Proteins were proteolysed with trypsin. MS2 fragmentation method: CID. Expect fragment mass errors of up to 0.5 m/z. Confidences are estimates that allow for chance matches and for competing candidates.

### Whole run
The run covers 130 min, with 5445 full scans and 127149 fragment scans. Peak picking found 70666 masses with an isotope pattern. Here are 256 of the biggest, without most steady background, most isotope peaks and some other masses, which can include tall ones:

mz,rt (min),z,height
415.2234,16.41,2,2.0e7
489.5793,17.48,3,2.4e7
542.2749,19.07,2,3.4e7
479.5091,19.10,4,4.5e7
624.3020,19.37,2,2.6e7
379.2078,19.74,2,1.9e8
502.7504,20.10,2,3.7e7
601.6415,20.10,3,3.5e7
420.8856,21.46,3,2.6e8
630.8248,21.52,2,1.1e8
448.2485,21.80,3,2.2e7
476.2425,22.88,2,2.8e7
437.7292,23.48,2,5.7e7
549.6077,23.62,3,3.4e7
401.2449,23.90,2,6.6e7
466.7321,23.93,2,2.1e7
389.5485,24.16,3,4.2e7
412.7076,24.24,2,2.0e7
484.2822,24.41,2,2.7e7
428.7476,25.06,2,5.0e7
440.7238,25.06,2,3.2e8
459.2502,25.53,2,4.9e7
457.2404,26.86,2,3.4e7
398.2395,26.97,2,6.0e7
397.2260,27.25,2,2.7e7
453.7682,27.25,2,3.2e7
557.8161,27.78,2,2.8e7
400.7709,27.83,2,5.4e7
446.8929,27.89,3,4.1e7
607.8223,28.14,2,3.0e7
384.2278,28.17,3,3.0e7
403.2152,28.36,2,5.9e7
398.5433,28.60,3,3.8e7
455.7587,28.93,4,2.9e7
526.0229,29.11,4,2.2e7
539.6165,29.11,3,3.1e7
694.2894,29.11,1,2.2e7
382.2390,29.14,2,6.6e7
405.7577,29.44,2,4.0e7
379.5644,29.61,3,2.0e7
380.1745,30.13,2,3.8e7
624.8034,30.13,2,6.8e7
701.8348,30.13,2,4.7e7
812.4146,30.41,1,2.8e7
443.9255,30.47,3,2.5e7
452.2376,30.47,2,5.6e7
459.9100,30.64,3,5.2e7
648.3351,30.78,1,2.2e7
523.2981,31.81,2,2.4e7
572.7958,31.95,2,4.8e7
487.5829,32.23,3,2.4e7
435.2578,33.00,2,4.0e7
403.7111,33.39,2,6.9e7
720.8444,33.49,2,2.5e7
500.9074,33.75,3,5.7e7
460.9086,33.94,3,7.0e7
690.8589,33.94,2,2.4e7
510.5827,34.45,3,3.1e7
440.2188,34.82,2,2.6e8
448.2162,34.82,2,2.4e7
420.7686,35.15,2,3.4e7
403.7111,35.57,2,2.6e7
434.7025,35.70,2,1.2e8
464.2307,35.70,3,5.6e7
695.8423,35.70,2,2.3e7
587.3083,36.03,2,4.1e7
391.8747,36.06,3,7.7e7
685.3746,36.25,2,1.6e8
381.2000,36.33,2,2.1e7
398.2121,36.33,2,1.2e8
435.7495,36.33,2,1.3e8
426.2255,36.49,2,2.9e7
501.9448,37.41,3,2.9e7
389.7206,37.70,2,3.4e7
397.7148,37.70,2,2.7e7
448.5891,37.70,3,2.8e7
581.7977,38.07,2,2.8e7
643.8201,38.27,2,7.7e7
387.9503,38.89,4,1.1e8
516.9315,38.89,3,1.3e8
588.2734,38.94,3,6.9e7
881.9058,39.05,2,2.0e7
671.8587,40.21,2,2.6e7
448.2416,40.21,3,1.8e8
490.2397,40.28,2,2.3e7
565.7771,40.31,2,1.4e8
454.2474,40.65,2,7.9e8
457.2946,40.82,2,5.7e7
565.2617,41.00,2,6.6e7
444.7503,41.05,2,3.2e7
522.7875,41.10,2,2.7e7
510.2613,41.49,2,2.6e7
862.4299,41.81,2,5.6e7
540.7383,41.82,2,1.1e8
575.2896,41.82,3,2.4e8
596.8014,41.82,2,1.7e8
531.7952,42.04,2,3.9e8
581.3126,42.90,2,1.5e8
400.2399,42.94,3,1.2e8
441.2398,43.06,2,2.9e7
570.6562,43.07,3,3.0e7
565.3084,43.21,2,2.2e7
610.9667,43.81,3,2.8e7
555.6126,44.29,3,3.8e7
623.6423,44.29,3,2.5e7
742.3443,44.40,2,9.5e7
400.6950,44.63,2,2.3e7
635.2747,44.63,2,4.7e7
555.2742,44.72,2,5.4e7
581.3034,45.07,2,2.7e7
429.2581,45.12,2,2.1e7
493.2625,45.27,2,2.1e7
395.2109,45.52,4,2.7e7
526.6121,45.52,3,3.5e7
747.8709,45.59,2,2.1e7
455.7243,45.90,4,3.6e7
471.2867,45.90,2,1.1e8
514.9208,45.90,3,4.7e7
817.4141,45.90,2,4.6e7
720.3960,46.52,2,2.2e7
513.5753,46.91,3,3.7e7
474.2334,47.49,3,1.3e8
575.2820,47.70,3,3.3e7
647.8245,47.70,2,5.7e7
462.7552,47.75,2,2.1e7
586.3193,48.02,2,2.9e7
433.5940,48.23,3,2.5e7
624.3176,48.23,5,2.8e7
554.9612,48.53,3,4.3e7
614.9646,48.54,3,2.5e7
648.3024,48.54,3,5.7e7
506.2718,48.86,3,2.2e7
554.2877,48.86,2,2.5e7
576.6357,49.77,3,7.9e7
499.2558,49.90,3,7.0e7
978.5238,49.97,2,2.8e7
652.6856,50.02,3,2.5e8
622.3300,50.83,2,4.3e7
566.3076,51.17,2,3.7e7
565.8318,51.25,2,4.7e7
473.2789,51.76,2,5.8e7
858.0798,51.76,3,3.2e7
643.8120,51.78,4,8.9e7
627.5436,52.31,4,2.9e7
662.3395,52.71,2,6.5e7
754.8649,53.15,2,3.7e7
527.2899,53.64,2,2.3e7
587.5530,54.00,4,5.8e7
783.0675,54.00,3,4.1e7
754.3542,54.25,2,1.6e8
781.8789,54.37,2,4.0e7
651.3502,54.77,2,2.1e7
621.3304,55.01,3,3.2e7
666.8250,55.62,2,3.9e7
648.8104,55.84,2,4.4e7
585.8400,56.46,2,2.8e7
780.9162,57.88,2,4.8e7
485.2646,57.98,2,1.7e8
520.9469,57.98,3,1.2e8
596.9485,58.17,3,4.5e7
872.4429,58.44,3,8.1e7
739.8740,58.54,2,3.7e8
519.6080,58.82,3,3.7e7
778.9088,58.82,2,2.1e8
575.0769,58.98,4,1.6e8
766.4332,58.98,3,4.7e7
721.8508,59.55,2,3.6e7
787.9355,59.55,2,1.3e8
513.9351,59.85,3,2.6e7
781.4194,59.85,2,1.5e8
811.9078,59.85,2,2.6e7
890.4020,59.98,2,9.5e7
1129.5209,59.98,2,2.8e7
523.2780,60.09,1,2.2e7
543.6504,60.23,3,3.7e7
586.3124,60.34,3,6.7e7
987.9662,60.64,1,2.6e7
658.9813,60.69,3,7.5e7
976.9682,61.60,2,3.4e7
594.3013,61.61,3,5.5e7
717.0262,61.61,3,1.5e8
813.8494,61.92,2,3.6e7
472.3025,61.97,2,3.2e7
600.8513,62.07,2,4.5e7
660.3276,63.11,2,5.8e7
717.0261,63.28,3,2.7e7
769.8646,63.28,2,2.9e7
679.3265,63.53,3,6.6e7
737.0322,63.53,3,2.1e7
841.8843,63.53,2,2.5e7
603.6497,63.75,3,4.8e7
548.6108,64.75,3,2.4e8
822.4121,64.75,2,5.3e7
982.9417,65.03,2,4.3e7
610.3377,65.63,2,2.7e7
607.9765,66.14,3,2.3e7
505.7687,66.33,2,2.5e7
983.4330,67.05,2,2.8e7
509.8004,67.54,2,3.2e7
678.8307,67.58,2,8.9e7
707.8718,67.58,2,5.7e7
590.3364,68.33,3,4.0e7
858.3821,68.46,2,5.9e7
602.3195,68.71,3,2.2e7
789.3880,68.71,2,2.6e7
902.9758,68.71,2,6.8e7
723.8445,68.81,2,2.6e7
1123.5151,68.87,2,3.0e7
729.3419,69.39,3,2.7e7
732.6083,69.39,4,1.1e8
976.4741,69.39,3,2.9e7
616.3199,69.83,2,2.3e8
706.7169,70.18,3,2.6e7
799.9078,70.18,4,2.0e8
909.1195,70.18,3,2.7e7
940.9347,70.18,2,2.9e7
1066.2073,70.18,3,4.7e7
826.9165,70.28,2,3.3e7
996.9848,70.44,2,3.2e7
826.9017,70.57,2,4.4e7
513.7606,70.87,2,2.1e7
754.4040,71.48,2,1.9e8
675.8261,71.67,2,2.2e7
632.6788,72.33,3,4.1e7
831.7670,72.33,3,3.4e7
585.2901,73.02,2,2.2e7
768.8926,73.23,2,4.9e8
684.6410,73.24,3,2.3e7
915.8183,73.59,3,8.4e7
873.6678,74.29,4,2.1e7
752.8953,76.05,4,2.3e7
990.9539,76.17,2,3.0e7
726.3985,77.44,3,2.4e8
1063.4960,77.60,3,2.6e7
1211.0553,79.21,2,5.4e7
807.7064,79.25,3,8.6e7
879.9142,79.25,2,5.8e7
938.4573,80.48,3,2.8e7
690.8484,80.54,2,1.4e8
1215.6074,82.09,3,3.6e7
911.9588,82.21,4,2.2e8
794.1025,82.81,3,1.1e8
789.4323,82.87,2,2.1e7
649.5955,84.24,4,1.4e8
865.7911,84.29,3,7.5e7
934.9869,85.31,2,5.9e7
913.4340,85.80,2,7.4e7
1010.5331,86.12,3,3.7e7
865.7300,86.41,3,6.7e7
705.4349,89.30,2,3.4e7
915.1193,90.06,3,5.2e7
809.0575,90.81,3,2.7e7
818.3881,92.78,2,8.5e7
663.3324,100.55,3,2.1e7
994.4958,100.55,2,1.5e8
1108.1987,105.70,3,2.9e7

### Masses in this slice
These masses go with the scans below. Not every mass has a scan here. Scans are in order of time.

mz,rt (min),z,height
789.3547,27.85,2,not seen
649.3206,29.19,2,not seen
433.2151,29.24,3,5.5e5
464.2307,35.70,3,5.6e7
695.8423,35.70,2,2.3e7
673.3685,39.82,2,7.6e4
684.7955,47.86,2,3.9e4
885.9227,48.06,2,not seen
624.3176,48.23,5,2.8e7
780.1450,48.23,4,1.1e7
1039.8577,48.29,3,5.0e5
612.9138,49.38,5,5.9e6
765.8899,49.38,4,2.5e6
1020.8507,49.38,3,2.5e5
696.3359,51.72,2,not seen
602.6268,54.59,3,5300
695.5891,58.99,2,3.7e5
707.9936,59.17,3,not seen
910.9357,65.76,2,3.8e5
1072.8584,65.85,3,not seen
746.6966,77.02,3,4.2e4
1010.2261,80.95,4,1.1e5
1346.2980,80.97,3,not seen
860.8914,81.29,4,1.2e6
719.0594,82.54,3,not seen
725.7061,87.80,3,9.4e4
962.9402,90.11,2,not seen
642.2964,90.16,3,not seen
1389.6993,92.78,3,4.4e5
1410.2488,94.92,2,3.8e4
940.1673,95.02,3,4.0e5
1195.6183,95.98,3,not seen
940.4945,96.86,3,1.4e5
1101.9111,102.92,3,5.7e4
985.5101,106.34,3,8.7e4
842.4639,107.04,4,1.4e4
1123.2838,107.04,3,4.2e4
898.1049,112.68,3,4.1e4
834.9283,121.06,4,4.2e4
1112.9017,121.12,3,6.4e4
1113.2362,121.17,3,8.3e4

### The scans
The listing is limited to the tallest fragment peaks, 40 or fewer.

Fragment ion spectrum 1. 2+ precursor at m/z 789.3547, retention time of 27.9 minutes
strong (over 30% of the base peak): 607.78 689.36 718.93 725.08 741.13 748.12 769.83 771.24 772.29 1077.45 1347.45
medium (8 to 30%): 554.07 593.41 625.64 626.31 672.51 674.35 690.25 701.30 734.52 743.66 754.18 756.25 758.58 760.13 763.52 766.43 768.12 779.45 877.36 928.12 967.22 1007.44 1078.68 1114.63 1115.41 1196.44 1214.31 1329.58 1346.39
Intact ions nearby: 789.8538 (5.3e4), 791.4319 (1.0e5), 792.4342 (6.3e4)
What it could be:
* TVYHAEEIQC[Carbamidomethyl]N[Deamidated]GR, 90%
* TVYHAEEIQ[Deamidated]C[Carbamidomethyl]NGR, 5%
Ion assignments for the first candidate:
1077.45,y9
689.36,y11^2
607.78,y10^2
748.12,y6
1346.39,b11
1214.31,y10
877.36,y7
554.07,b5-H2O
701.30,b6
1196.44,y10-H2O

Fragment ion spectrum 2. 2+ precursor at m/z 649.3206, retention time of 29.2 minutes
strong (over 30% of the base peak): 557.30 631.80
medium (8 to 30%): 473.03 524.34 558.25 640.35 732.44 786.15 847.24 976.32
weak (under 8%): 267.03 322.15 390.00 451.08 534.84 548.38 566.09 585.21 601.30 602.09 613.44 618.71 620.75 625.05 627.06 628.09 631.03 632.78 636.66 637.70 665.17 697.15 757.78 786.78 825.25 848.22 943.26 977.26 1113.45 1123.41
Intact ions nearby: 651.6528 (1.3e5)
What it could be:
* ALHEDMQGLQR, 99%
Ion assignments:
557.30,y9^2
976.32,y8
847.24,y7
640.35,p-H2O^2
732.44,y6
473.03,y4
322.15,b3
825.25,b7
848.22,y7 13C
1123.41,b10
566.09,b5
697.15,b6
451.08,b4
601.30,y5
1113.45,y9

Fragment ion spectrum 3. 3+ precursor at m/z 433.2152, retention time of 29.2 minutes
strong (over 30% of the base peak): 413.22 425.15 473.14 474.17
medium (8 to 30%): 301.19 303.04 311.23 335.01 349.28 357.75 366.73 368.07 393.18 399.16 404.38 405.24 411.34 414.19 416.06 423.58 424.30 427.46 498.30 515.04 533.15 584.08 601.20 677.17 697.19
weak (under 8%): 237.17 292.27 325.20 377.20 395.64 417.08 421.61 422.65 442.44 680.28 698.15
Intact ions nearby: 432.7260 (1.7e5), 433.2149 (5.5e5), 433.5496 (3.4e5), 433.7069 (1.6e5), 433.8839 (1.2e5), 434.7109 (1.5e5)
The same neutral mass as scan 2, at another charge and at about the same time. The peaks in common include scan 2's b6, y4 and y5.
What it could be:
* ALHEDMQGLQR, 99%
Ion assignments:
473.14,y4
413.22,b7^2
474.17,y4 13C
303.04,y2
416.06,y3
301.19,y5^2
498.30,b9^2
399.16,y3-NH3
697.19,b6
601.20,y5
349.28,b6^2
366.73,y6^2
424.30,y7^2
237.17,y4^2
417.08,y3 13C
698.15,b6 13C

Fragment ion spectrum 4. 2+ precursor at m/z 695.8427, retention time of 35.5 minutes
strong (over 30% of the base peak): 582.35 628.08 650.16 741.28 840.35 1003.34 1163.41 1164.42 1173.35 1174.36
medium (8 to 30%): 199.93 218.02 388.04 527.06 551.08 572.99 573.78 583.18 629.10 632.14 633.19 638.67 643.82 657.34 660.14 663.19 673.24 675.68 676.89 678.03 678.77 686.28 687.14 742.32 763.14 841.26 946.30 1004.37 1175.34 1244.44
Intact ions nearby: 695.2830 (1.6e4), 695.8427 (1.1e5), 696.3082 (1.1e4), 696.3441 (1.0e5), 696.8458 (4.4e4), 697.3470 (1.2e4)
What it could be:
* NIC[Carbamidomethyl]YVITHGDAK, 99%
Ion assignments:
1173.35,b10
582.35,y10^2
1163.41,y10
741.28,y7
1003.34,y9
1164.42,y10 13C
840.35,y8
628.08,y6
1174.36,b10 13C
650.16,b5
527.06,y5
1004.37,y9 13C
742.32,y7 13C
388.04,b3
1244.44,b11
218.02,y2
633.19,b5-NH3
638.67,y11^2
199.93,a2 or y2-H2O
763.14,b6
551.08,b4
632.14,b5-H2O
629.10,y6 13C
841.26,y8 13C

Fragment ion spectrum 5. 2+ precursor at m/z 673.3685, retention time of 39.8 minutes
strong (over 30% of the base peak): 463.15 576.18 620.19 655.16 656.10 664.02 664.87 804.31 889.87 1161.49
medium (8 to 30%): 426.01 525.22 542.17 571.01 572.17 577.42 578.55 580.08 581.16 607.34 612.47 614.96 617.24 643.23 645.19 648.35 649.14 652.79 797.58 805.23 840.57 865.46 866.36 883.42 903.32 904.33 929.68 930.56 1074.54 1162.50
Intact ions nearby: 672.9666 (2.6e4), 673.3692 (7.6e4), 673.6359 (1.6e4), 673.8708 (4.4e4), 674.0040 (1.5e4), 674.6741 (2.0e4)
What it could be:
* LASGNVEVLTQSK, 99%
Ion assignments:
804.31,y7
664.02,p-H2O^2
576.18,y5
463.15,y4
1161.49,y11
581.16,y11^2
903.32,y8
805.23,y7 13C
542.17,b6
883.42,b9
525.22,b6-NH3
865.46,b9-H2O
1162.50,y11 13C
1074.54,y10
426.01,b5-NH3
643.23,a7
904.33,y8 13C

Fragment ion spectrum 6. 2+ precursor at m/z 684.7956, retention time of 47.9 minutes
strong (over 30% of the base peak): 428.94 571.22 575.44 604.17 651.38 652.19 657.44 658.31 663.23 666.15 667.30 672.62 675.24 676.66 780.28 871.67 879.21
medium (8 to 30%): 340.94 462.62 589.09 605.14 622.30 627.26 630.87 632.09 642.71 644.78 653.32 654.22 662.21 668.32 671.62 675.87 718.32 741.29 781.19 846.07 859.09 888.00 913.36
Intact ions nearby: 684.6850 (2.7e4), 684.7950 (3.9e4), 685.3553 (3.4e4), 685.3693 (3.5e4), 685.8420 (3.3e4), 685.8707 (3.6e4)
What it could be:
* N[Deamidated]NEMVQFNTDR, 50%
* NN[Deamidated]EMVQFNTDR, 20%
Ion assignments for the first candidate:
652.19,y5
780.28,y6
879.21,y7
340.94,b3-H2O
653.32,y5 13C
781.19,y6 13C
675.87,p-H2O^2
627.26,y10^2
589.09,b5

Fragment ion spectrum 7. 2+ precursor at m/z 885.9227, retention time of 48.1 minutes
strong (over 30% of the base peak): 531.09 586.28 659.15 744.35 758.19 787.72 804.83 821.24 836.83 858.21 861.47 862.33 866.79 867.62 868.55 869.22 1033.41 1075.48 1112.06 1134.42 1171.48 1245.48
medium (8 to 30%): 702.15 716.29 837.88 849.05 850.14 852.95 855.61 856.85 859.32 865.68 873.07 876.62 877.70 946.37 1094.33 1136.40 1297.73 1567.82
What it could be:
* EDAGTYTFQVQNNVGK, 85%
Ion assignments:
1134.42,y10
1033.41,y9
659.15,y6
821.24,y15^2
758.19,y7
531.09,y5
1094.33,b10-H2O
876.62,p-H2O^2

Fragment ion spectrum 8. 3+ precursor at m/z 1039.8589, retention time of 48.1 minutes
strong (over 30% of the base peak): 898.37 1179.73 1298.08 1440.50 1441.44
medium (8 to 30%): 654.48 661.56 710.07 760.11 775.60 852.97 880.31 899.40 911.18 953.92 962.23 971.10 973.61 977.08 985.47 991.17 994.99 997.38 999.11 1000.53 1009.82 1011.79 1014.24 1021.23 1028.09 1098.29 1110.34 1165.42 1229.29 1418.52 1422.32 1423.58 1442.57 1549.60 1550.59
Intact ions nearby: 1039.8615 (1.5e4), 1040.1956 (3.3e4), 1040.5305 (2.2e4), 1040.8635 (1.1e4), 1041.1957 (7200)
What it could be:
* ALSDHHVYLEGTLLKPNMVTPGHAC[Carbamidomethyl]TQK, 90%
Ion assignments:
1440.50,y13
1441.44,y13 13C
898.37,y8
1179.73,y21^2
1298.08,y23^2
1229.29,y11 or y22^2
991.17,b27^3
1418.52,b13-H2O
1549.60,b14
977.08,y18^2
999.11,y9
1098.29,y10
760.11,b7
1165.42,b10
911.18,y24^3
899.40,y8 13C
1422.32,b26^2
1423.58,y25^2
775.60,b14^2 or y14-H2O^2
1110.34,b20^2
1550.59,b14 13C
880.31,y8-H2O

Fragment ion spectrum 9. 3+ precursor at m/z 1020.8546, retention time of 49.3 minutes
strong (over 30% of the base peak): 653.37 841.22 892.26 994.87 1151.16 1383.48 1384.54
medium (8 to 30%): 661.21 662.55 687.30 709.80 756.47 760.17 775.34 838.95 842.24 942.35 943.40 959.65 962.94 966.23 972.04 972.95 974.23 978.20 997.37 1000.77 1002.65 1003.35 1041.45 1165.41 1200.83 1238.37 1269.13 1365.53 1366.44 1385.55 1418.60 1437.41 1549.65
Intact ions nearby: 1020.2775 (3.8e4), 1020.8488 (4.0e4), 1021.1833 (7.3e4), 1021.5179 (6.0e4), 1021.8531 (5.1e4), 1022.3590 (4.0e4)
Against scan 8, the neutral mass is about 57.01 Da lighter. Recurring here: scan 8's b7, b10 and b14. Shifted by that mass, divided by the ion's charge: scan 8's b27^3 to 972.04, y8 to 841.22, y9 to 942.35, y10 to 1041.45, y13 to 1383.48.
What it could be:
* ALSDHHVYLEGTLLKPNMVTPGHACTQK, 90%
Ion assignments:
1383.48,y13
1384.54,y13 13C
841.22,y8
892.26,y24^3
1151.16,y21^2
972.04,b27^3
1269.13,y23^2
1549.65,b14
1200.83,y22^2
775.34,b14^2
942.35,y9
756.47,y14^2
959.65,y26^3
1041.45,y10
1418.60,b13-H2O
842.24,y8 13C
760.17,b7
1365.53,y13-H2O
661.21,b6
997.37,y27^3
1165.41,b10
1366.44,y13-H2O 13C
687.30,y6

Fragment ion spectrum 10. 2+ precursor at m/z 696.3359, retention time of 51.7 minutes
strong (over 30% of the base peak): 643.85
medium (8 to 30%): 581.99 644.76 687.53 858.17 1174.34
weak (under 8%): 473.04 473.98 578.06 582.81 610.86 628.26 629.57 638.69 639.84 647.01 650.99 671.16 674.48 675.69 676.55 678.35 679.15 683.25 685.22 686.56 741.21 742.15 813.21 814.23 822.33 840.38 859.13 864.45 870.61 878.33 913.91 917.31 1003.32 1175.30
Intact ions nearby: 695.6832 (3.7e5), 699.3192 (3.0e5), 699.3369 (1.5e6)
Against scan 4, the neutral mass is about 0.99 Da heavier. The peaks in common include scan 4's y6, y7, y8, y9, y10^2 and y11^2.
What it could be:
* N[Deamidated]IC[Carbamidomethyl]YVITHGDAK, 98%
Ion assignments:
581.99,y10^2
1174.34,b10
840.38,y8
741.21,y7
628.26,y6
650.99,b5
1175.30,b10 13C
1003.32,y9
638.69,y11^2
822.33,y8-H2O
742.15,y7 13C

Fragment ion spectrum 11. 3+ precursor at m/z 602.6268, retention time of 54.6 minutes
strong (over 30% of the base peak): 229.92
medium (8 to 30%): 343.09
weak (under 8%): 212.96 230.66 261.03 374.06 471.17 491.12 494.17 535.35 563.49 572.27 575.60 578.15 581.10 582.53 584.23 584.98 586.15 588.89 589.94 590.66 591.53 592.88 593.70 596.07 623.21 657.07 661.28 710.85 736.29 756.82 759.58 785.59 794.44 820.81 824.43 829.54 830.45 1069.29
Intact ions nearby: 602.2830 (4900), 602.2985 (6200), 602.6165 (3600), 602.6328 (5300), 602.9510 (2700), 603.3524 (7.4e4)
What it could be:
* HVSIQEAESYAESVGAK picked at isotope +1, 70%
Ion assignments:
374.06,y4
794.44,b15^2
661.28,y7

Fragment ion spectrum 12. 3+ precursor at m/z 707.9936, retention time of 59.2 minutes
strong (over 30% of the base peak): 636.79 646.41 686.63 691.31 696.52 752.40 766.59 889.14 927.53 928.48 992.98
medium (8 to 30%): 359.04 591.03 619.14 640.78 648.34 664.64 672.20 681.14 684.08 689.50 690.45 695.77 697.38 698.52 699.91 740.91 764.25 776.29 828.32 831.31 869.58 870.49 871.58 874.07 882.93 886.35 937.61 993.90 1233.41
What it could be:
* HMDGISWYGWHGANYSLK, 90%
Ion assignments:
927.53,y16^2
992.98,y17^2
889.14,y8
752.40,y7
1233.41,b10
648.34,y11^2

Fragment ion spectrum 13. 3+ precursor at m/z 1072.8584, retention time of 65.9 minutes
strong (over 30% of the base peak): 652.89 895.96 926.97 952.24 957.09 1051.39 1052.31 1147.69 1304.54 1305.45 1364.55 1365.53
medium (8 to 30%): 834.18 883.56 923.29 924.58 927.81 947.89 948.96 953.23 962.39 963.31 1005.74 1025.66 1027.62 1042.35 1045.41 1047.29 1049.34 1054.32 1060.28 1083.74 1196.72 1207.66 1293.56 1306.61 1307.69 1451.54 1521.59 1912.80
What it could be:
* TP[Oxidation]GLSVRPVPLC[Carbamidomethyl]APGSC[Carbamidomethyl]FPGVVC[Carbamidomethyl]SETATGAR, 30%
Ion assignments:
926.97,y18^2
1304.54,y13
957.09,b18^2
1364.55,b13
1051.39,y10
1147.69,y22^2
1365.53,b13 13C
1305.45,y13 13C
952.24,y9
652.89,y13^2
962.39,y19^2
947.89,b18-H2O^2
953.23,y9 13C
923.29,b9
1451.54,y14
1083.74,b21^2
1521.59,b30^2
883.56,b17^2
1196.72,y23^2
1005.74,b19^2
1912.80,b18
1042.35,y20^2
1293.56,b12

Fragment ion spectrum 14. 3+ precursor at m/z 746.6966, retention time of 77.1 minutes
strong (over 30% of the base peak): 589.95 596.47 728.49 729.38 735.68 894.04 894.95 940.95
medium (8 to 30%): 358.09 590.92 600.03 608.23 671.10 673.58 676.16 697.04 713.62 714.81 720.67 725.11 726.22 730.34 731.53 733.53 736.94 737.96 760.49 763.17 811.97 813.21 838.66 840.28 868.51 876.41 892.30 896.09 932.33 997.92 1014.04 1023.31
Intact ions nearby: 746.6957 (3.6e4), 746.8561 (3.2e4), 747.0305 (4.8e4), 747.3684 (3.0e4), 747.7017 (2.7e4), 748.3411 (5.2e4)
What it could be:
* NKGITWGEDTLMEYLENPK, 90%
Ion assignments:
940.95,b16^2
729.38,b13-H2O^2 or a7
997.92,b17^2
876.41,b15^2
608.23,b11^2
358.09,y3
892.30,y7
868.51,b8-H2O
1023.31,y8

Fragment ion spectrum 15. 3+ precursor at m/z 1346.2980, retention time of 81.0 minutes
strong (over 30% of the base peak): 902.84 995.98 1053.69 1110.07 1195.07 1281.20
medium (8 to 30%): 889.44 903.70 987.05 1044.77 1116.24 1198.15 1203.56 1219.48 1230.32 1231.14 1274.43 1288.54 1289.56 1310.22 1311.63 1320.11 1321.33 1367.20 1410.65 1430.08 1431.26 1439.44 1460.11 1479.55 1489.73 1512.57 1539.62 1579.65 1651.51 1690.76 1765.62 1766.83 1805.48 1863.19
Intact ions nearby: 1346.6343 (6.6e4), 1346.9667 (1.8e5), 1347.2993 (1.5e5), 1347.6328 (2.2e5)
What it could be:
* QAIDDDC[Carbamidomethyl]N[Ammonia-loss]QTGQM[Oxidation]TAGLLDWPQGTFASQVTLEGDKVK, 20%
* QAIDDDC[Carbamidomethyl]NQTGQ[Ammonia-loss]M[Oxidation]TAGLLDWPQGTFASQVTLEGDKVK, 10%
* QAIDDDC[Carbamidomethyl]NQ[Ammonia-loss]TGQM[Oxidation]TAGLLDWPQGTFASQVTLEGDKVK, 5%
Ion assignments for the first candidate:
995.98,y18^2
902.84,y17^2
1195.07,y22^2
1053.69,y19^2
1281.20,y24^2
1110.07,y20^2
1311.63,b12-H2O
1863.19,y34^2
1805.48,y33^2
1690.76,y31^2 or y16-NH3
987.05,y18-H2O^2
889.44,y8
1203.56,y11
1579.65,y15

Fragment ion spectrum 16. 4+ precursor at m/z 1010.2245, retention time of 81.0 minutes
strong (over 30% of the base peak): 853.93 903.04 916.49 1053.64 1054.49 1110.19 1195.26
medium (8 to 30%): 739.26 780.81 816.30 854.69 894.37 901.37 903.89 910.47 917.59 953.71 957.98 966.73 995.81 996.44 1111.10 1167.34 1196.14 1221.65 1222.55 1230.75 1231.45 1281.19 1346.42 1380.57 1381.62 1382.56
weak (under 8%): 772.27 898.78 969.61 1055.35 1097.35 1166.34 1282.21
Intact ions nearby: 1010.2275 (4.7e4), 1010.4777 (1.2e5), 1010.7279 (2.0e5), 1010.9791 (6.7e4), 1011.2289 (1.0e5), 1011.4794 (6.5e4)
What it could be:
* QAIDDDC[Carbamidomethyl]NQTGQMTAGLLDWPQGTFASQVTLEGDKVK, 90%
Ion assignments:
1053.64,y19^2
1110.19,y20^2
1195.26,y22^2
903.04,y17^2
1281.19,y24^2
1230.75,y23^2
996.44,y18^2
957.98,b18-H2O^2
1346.42,b12

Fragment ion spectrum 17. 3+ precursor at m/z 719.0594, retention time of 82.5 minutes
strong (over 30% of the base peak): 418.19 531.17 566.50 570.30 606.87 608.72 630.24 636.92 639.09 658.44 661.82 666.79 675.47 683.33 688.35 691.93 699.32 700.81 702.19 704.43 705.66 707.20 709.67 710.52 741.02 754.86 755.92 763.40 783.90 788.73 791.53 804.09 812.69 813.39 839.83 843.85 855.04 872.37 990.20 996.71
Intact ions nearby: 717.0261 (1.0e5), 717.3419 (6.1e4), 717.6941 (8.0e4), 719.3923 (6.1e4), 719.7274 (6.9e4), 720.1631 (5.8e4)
What it could be:
* LKEEISLLEDLNQVIENR, 90%
Ion assignments:
531.17,y4
418.19,y3
763.40,b13^2
630.24,y5
699.32,b12^2
813.39,b7 or b14^2
872.37,y7

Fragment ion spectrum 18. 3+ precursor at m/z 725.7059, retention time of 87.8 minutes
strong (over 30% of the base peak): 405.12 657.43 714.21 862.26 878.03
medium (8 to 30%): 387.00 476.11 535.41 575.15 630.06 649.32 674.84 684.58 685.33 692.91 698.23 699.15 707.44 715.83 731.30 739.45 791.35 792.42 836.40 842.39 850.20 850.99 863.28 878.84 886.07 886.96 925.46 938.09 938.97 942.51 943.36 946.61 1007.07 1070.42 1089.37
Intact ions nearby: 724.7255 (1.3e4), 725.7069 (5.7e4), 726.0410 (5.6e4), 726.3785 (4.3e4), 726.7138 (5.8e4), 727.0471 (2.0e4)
What it could be:
* LGIPM[Oxidation]SVLMGANIASEVAEEK, 60%
* LGIPMSVLM[Oxidation]GANIASEVAEEK, 30%
Ion assignments for the first candidate:
405.12,y3
862.26,y8
657.43,b13^2
714.21,b7
791.35,y7
692.91,b14^2
886.07,b18^2
476.11,y4
731.30,y14^2
792.42,y7 13C
863.28,y8 13C
575.15,y5
674.84,y13^2
946.61,y18^2
1089.37,y10

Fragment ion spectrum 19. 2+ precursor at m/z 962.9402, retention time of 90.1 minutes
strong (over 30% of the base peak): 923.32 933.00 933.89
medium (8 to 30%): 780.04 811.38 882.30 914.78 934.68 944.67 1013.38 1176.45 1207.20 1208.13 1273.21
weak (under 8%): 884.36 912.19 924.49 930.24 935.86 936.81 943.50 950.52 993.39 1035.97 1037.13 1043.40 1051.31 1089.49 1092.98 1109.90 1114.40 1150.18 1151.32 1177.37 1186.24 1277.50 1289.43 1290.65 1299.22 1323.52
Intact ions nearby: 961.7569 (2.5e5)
What it could be:
* LDEDYLYMAYADIMAK, 90%
Ion assignments:
1176.45,y10
882.30,y8
1013.38,y9
811.38,y7
1177.37,y10 13C
1043.40,b8
1114.40,b9
1277.50,b10
912.19,b7
884.36,a7

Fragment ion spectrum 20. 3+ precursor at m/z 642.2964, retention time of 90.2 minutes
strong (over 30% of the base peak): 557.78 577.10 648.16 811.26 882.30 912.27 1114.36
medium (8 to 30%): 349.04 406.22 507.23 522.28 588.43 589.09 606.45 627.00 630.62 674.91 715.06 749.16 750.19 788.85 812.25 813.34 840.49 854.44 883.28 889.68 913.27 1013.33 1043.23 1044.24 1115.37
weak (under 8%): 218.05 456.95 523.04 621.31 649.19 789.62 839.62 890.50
Same neutral mass as scan 19, in a different charge state and at about the same time. The peaks in common include that scan's b7, b8, b9, y7, y8 and y9.
What it could be:
* LDEDYLYMAYADIMAK, 99%
Ion assignments:
557.78,b9^2
811.26,y7
1114.36,b9
912.27,b7
882.30,y8
577.10,y5
648.16,y6
854.44,b14^2
1043.23,b8
507.23,y9^2
788.85,b13^2
812.25,y7 13C
913.27,b7 13C
522.28,b8^2
674.91,b11^2
1115.37,b9 13C
406.22,y7^2
1044.24,b8 13C
749.16,b6
630.62,b10-H2O^2 or b10-NH3^2
889.68,b15^2
349.04,y3
883.28,y8 13C
589.09,y10^2
750.19,b6 13C
1013.33,y9
839.62,y14-H2O^2
218.05,y2
649.19,y6 13C

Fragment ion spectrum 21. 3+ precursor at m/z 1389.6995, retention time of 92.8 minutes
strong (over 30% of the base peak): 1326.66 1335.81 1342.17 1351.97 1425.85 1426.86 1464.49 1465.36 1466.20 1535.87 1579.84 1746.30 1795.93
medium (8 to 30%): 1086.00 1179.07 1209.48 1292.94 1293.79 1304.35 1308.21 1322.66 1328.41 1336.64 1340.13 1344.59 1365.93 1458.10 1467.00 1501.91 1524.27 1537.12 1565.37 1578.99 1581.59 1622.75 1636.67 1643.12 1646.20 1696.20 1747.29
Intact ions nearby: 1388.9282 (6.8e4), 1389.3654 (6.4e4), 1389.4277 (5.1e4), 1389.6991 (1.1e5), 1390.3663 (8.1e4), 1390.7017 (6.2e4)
What it could be:
* AALPSHVVTMLDNFPTNLHPMSQLSAAITALNSESNFAR picked at isotope +1, 85%
Ion assignments:
1464.49,y14
1466.20,y27^2
1746.30,y32^2
1335.81,y25^2
1465.36,y14 13C
1342.17,y37^3
1351.97,b25^2
1308.21,b24^2
1565.37,b30^2
1696.20,y31^2
1209.48,y11
1646.20,y30^2
1365.93,y38^3
1322.66,y12

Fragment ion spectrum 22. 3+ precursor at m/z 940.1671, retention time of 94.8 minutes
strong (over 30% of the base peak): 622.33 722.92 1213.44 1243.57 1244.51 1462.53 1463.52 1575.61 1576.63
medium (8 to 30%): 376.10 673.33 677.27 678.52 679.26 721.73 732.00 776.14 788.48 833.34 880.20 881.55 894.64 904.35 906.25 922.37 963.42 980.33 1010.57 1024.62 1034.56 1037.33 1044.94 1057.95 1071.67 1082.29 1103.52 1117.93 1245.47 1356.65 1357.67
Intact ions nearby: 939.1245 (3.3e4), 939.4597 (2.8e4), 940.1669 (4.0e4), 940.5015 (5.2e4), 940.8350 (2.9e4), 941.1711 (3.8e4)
What it could be:
* NPTLFIFAENDTVIPLEQVSTLTQK, 90%
Ion assignments:
1243.57,y11
722.92,b13-H2O^2
622.33,y11^2
1575.61,b14
1244.51,y11 13C
1462.53,b13
1576.63,b14 13C
1463.52,b13 13C
904.35,y8 or b8
677.27,y6
376.10,y3
732.00,b13^2
1071.67,b19^2
788.48,b14^2
673.33,b12-H2O^2
1057.95,y19-H2O^2
833.34,b7
1356.65,y12
679.26,y12^2

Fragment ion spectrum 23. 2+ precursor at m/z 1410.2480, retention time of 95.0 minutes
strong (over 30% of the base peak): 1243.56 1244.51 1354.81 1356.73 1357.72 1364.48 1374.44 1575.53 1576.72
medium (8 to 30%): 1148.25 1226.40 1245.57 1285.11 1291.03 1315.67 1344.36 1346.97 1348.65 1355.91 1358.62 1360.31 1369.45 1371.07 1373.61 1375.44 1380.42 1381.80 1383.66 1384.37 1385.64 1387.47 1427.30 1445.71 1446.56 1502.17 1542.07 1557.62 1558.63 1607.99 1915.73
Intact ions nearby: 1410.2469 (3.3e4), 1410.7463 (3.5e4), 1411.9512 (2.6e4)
What it could be:
* NPTLFIFAENDTVIPLEQVSTLTQK picked at isotope +1, 50%
Ion assignments:
1243.56,y11
1356.73,y12
1575.53,b14
1244.51,y11 13C
1357.72,y12 13C
1576.72,b14 13C
1445.71,b13-NH3
1558.63,b14-NH3
1557.62,b14-H2O
1446.56,b13-NH3 13C

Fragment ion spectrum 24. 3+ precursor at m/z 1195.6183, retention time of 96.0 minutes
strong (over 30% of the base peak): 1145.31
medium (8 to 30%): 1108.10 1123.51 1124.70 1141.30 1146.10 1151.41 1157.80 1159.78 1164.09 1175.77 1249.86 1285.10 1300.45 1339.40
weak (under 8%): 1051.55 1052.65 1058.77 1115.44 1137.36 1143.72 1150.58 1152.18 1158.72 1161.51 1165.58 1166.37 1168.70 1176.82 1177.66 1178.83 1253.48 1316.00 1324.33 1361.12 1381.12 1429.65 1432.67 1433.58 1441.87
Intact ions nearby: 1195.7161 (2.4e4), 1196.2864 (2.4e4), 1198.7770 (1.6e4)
What it could be:
* LPSGIGC[Carbamidomethyl]STILSPEGSAQFAAQIFGLNNHLVWAK picked at isotope +1, 35%
Ion assignments:
1151.41,y21^2 or y10
1157.80,y33^3

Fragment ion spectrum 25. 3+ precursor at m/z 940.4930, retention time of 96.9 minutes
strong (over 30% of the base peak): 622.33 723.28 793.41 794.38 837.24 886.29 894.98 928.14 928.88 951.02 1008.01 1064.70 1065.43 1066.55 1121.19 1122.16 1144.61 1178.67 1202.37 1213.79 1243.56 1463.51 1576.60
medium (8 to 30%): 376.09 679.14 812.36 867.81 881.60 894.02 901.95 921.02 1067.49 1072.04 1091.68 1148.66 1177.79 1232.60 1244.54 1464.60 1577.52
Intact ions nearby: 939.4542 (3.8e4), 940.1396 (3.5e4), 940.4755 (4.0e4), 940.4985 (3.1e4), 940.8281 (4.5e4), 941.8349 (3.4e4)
Relative to scan 22, this peptide measures about 0.98 Da heavier. Recurring here: that scan's b19^2, y3, y11, y11^2 and y12^2.
What it could be:
* NPTLFIFAEN[Deamidated]DTVIPLEQVSTLTQK, 65%
* N[Deamidated]PTLFIFAENDTVIPLEQVSTLTQK, 20%
Ion assignments for the first candidate:
1243.56,y11
1213.79,b22-H2O^2
837.24,b15^2
1576.60,b14
723.28,b13-H2O^2
622.33,y11^2
1463.51,b13
886.29,b8-H2O or y8-H2O
1464.60,b13 13C
894.02,y16^2 or b16^2
1244.54,y11 13C
1072.04,b19^2
679.14,y12^2
1148.66,b10
1577.52,b14 13C
376.09,y3

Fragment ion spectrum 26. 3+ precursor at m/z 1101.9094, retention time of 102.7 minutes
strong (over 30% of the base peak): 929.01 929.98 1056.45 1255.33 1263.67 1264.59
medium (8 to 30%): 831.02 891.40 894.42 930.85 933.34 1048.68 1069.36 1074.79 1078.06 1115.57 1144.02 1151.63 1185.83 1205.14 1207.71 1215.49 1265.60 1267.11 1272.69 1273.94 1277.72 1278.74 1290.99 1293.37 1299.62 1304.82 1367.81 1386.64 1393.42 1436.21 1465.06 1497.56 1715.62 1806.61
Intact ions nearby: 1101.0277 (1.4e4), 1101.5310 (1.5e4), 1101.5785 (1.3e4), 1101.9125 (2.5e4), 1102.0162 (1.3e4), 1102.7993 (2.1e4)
What it could be: no confident match

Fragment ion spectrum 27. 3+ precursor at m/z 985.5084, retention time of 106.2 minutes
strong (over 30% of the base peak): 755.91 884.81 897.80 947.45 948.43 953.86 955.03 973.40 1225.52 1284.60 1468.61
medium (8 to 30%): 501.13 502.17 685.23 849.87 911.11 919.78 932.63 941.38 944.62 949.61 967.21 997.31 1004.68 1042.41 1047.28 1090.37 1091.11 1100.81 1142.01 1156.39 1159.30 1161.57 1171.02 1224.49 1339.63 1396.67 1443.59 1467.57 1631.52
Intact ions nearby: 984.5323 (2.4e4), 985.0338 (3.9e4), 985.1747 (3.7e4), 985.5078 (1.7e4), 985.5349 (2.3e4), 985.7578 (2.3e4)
What it could be:
* VLLSICSLLCDPNPDDPLVPDIAQIYK, 60%
Ion assignments:
947.45,y8
948.43,y8 13C
1468.61,b14
897.80,y16^2
1004.68,b19^2
849.87,b16^2 or y15^2

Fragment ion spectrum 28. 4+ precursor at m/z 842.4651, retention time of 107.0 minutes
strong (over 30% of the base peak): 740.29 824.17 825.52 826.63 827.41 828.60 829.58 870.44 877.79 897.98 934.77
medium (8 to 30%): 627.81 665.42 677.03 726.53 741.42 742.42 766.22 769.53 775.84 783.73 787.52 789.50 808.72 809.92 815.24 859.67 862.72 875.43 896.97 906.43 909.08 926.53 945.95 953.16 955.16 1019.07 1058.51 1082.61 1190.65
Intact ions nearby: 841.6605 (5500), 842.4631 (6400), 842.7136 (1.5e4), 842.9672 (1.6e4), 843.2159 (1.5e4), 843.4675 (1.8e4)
What it could be:
* VSTLDSASILLMVQGTVTAIIPSAHAEIPLYR, 90%
Ion assignments:
826.63,y15^2
1019.07,y19^2
926.53,y17^2
955.16,y18^2
909.08,b18^2
1082.61,b11-H2O
1190.65,y22^2

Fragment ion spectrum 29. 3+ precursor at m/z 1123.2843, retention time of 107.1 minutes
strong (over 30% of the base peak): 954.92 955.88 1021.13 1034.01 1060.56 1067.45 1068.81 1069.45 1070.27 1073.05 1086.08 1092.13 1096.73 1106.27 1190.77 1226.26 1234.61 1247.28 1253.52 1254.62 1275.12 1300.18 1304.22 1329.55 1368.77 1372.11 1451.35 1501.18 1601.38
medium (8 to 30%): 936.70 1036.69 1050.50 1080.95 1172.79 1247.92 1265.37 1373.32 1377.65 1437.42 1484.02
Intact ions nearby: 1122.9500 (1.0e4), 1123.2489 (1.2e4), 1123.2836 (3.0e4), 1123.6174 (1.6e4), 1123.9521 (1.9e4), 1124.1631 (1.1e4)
What it could be:
* VSTLDSASILLMVQGTVTAIIPSAHAEIPLYR picked at isotope +1, 30%
Ion assignments:
954.92,y18^2
1304.22,y24^2
1247.28,y23^2
1068.81,y20^2
1069.45,y9
1190.77,y22^2
1106.27,b22^2
1070.27,y9 13C
1253.52,y11
1484.02,y28^2

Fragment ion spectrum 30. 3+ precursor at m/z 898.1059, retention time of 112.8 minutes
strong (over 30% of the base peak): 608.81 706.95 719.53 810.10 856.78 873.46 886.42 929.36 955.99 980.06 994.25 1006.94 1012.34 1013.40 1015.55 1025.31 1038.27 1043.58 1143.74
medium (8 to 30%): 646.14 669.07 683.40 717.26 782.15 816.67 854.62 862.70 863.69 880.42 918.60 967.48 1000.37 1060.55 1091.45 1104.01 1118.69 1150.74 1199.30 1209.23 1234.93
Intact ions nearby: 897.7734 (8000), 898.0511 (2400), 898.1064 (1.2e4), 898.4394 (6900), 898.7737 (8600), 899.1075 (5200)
What it could be:
* IM[Oxidation]TMVDPNAAGVVTFQAFIDFMTR picked at isotope +1, 40%
* IMTM[Oxidation]VDPNAAGVVTFQ[Deamidated]AFIDFMTR, 15%
* IM[Oxidation]TMVDPNAAGVVTFQ[Deamidated]AFIDFMTR, 10%
Ion assignments for the first candidate:
1012.34,b19^2
929.36,y7
608.81,b12^2
816.67,y14^2
782.15,y6 or b15^2
1060.55,b10
1000.37,y8
918.60,b8
669.07,y5

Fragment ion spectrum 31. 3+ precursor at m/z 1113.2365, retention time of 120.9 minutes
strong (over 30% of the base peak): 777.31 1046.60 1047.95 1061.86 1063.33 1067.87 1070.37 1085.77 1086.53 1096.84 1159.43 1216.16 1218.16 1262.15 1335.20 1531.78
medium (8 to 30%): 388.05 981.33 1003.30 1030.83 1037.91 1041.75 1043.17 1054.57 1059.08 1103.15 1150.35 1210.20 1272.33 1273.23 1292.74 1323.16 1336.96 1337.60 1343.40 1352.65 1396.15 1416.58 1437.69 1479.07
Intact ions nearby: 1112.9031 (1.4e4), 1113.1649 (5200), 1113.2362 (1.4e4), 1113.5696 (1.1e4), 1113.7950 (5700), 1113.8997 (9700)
What it could be:
* QFEMEELILELAAQVLEDKGVGFGLVDSEK picked at isotope +1, 55%
Ion assignments:
1070.37,y29^3
1159.43,y22^2
777.31,b6-NH3
1003.30,b8-NH3
1336.96,y25^2
1037.91,y20^2
981.33,y19^2
1150.35,y22-H2O^2
388.05,b3-NH3
1272.33,y24^2

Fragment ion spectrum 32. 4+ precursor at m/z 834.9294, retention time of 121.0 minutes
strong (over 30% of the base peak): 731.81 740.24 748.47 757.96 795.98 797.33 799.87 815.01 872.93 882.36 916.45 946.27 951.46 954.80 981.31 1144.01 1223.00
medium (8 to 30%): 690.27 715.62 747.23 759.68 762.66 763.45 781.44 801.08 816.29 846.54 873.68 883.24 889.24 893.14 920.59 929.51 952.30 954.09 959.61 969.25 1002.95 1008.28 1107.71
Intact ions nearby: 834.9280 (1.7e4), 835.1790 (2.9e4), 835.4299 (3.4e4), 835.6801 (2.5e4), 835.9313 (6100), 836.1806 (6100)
What it could be:
* QFEMEELILELAAQVLEDKGVGFGLVDSEK, 90%
Ion assignments:
951.46,y9
872.93,b15^2
797.33,y15^2
1144.01,b20^2
981.31,y19^2
946.27,y18^2
747.23,y7
1107.71,y11
952.30,y9 13C
690.27,y6
929.51,b16^2
846.54,y16^2
920.59,b16-H2O^2

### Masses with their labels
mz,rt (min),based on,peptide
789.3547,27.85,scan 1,TVYHAEEIQC[Carbamidomethyl]N[Deamidated]GR (site uncertain)
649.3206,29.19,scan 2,ALHEDMQGLQR
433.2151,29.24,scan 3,ALHEDMQGLQR
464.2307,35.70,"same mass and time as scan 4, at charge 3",NIC[Carbamidomethyl]YVITHGDAK
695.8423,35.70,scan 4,NIC[Carbamidomethyl]YVITHGDAK
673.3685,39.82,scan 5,LASGNVEVLTQSK
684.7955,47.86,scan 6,N[Deamidated]NEMVQFNTDR (only a guess)
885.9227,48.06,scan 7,EDAGTYTFQVQNNVGK
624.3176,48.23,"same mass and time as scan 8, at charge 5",ALSDHHVYLEGTLLKPNMVTPGHAC[Carbamidomethyl]TQK
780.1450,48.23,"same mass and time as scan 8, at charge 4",ALSDHHVYLEGTLLKPNMVTPGHAC[Carbamidomethyl]TQK
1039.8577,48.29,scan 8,ALSDHHVYLEGTLLKPNMVTPGHAC[Carbamidomethyl]TQK
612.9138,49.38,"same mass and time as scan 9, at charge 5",ALSDHHVYLEGTLLKPNMVTPGHACTQK
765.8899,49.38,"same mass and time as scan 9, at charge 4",ALSDHHVYLEGTLLKPNMVTPGHACTQK
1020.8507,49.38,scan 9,ALSDHHVYLEGTLLKPNMVTPGHACTQK
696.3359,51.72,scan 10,N[Deamidated]IC[Carbamidomethyl]YVITHGDAK
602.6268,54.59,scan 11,HVSIQEAESYAESVGAK picked at isotope +1 (uncertain)
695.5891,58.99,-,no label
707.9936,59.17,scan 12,HMDGISWYGWHGANYSLK
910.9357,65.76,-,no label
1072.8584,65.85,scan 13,TP[Oxidation]GLSVRPVPLC[Carbamidomethyl]APGSC[Carbamidomethyl]FPGVVC[Carbamidomethyl]SETATGAR (only a guess)
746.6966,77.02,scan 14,NKGITWGEDTLMEYLENPK
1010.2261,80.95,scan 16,QAIDDDC[Carbamidomethyl]NQTGQMTAGLLDWPQGTFASQVTLEGDKVK
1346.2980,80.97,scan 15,QAIDDDC[Carbamidomethyl]N[Ammonia-loss]QTGQM[Oxidation]TAGLLDWPQGTFASQVTLEGDKVK (only a guess)
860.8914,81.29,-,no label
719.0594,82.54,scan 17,LKEEISLLEDLNQVIENR
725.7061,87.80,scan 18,LGIPM[Oxidation]SVLMGANIASEVAEEK (site uncertain)
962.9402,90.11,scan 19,LDEDYLYMAYADIMAK
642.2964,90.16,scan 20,LDEDYLYMAYADIMAK
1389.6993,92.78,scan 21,AALPSHVVTMLDNFPTNLHPMSQLSAAITALNSESNFAR picked at isotope +1
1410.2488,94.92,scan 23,NPTLFIFAENDTVIPLEQVSTLTQK picked at isotope +1 (uncertain)
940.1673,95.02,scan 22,NPTLFIFAENDTVIPLEQVSTLTQK
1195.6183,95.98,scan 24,LPSGIGC[Carbamidomethyl]STILSPEGSAQFAAQIFGLNNHLVWAK picked at isotope +1 (only a guess)
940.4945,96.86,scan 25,NPTLFIFAEN[Deamidated]DTVIPLEQVSTLTQK (site uncertain)
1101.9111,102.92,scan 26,no label
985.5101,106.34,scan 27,VLLSICSLLCDPNPDDPLVPDIAQIYK (uncertain)
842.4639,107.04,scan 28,VSTLDSASILLMVQGTVTAIIPSAHAEIPLYR
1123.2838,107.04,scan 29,VSTLDSASILLMVQGTVTAIIPSAHAEIPLYR picked at isotope +1 (only a guess)
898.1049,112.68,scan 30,IM[Oxidation]TMVDPNAAGVVTFQAFIDFMTR picked at isotope +1 (only a guess)
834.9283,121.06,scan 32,QFEMEELILELAAQVLEDKGVGFGLVDSEK
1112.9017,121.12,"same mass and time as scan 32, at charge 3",QFEMEELILELAAQVLEDKGVGFGLVDSEK
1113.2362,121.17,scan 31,QFEMEELILELAAQVLEDKGVGFGLVDSEK picked at isotope +1 (uncertain)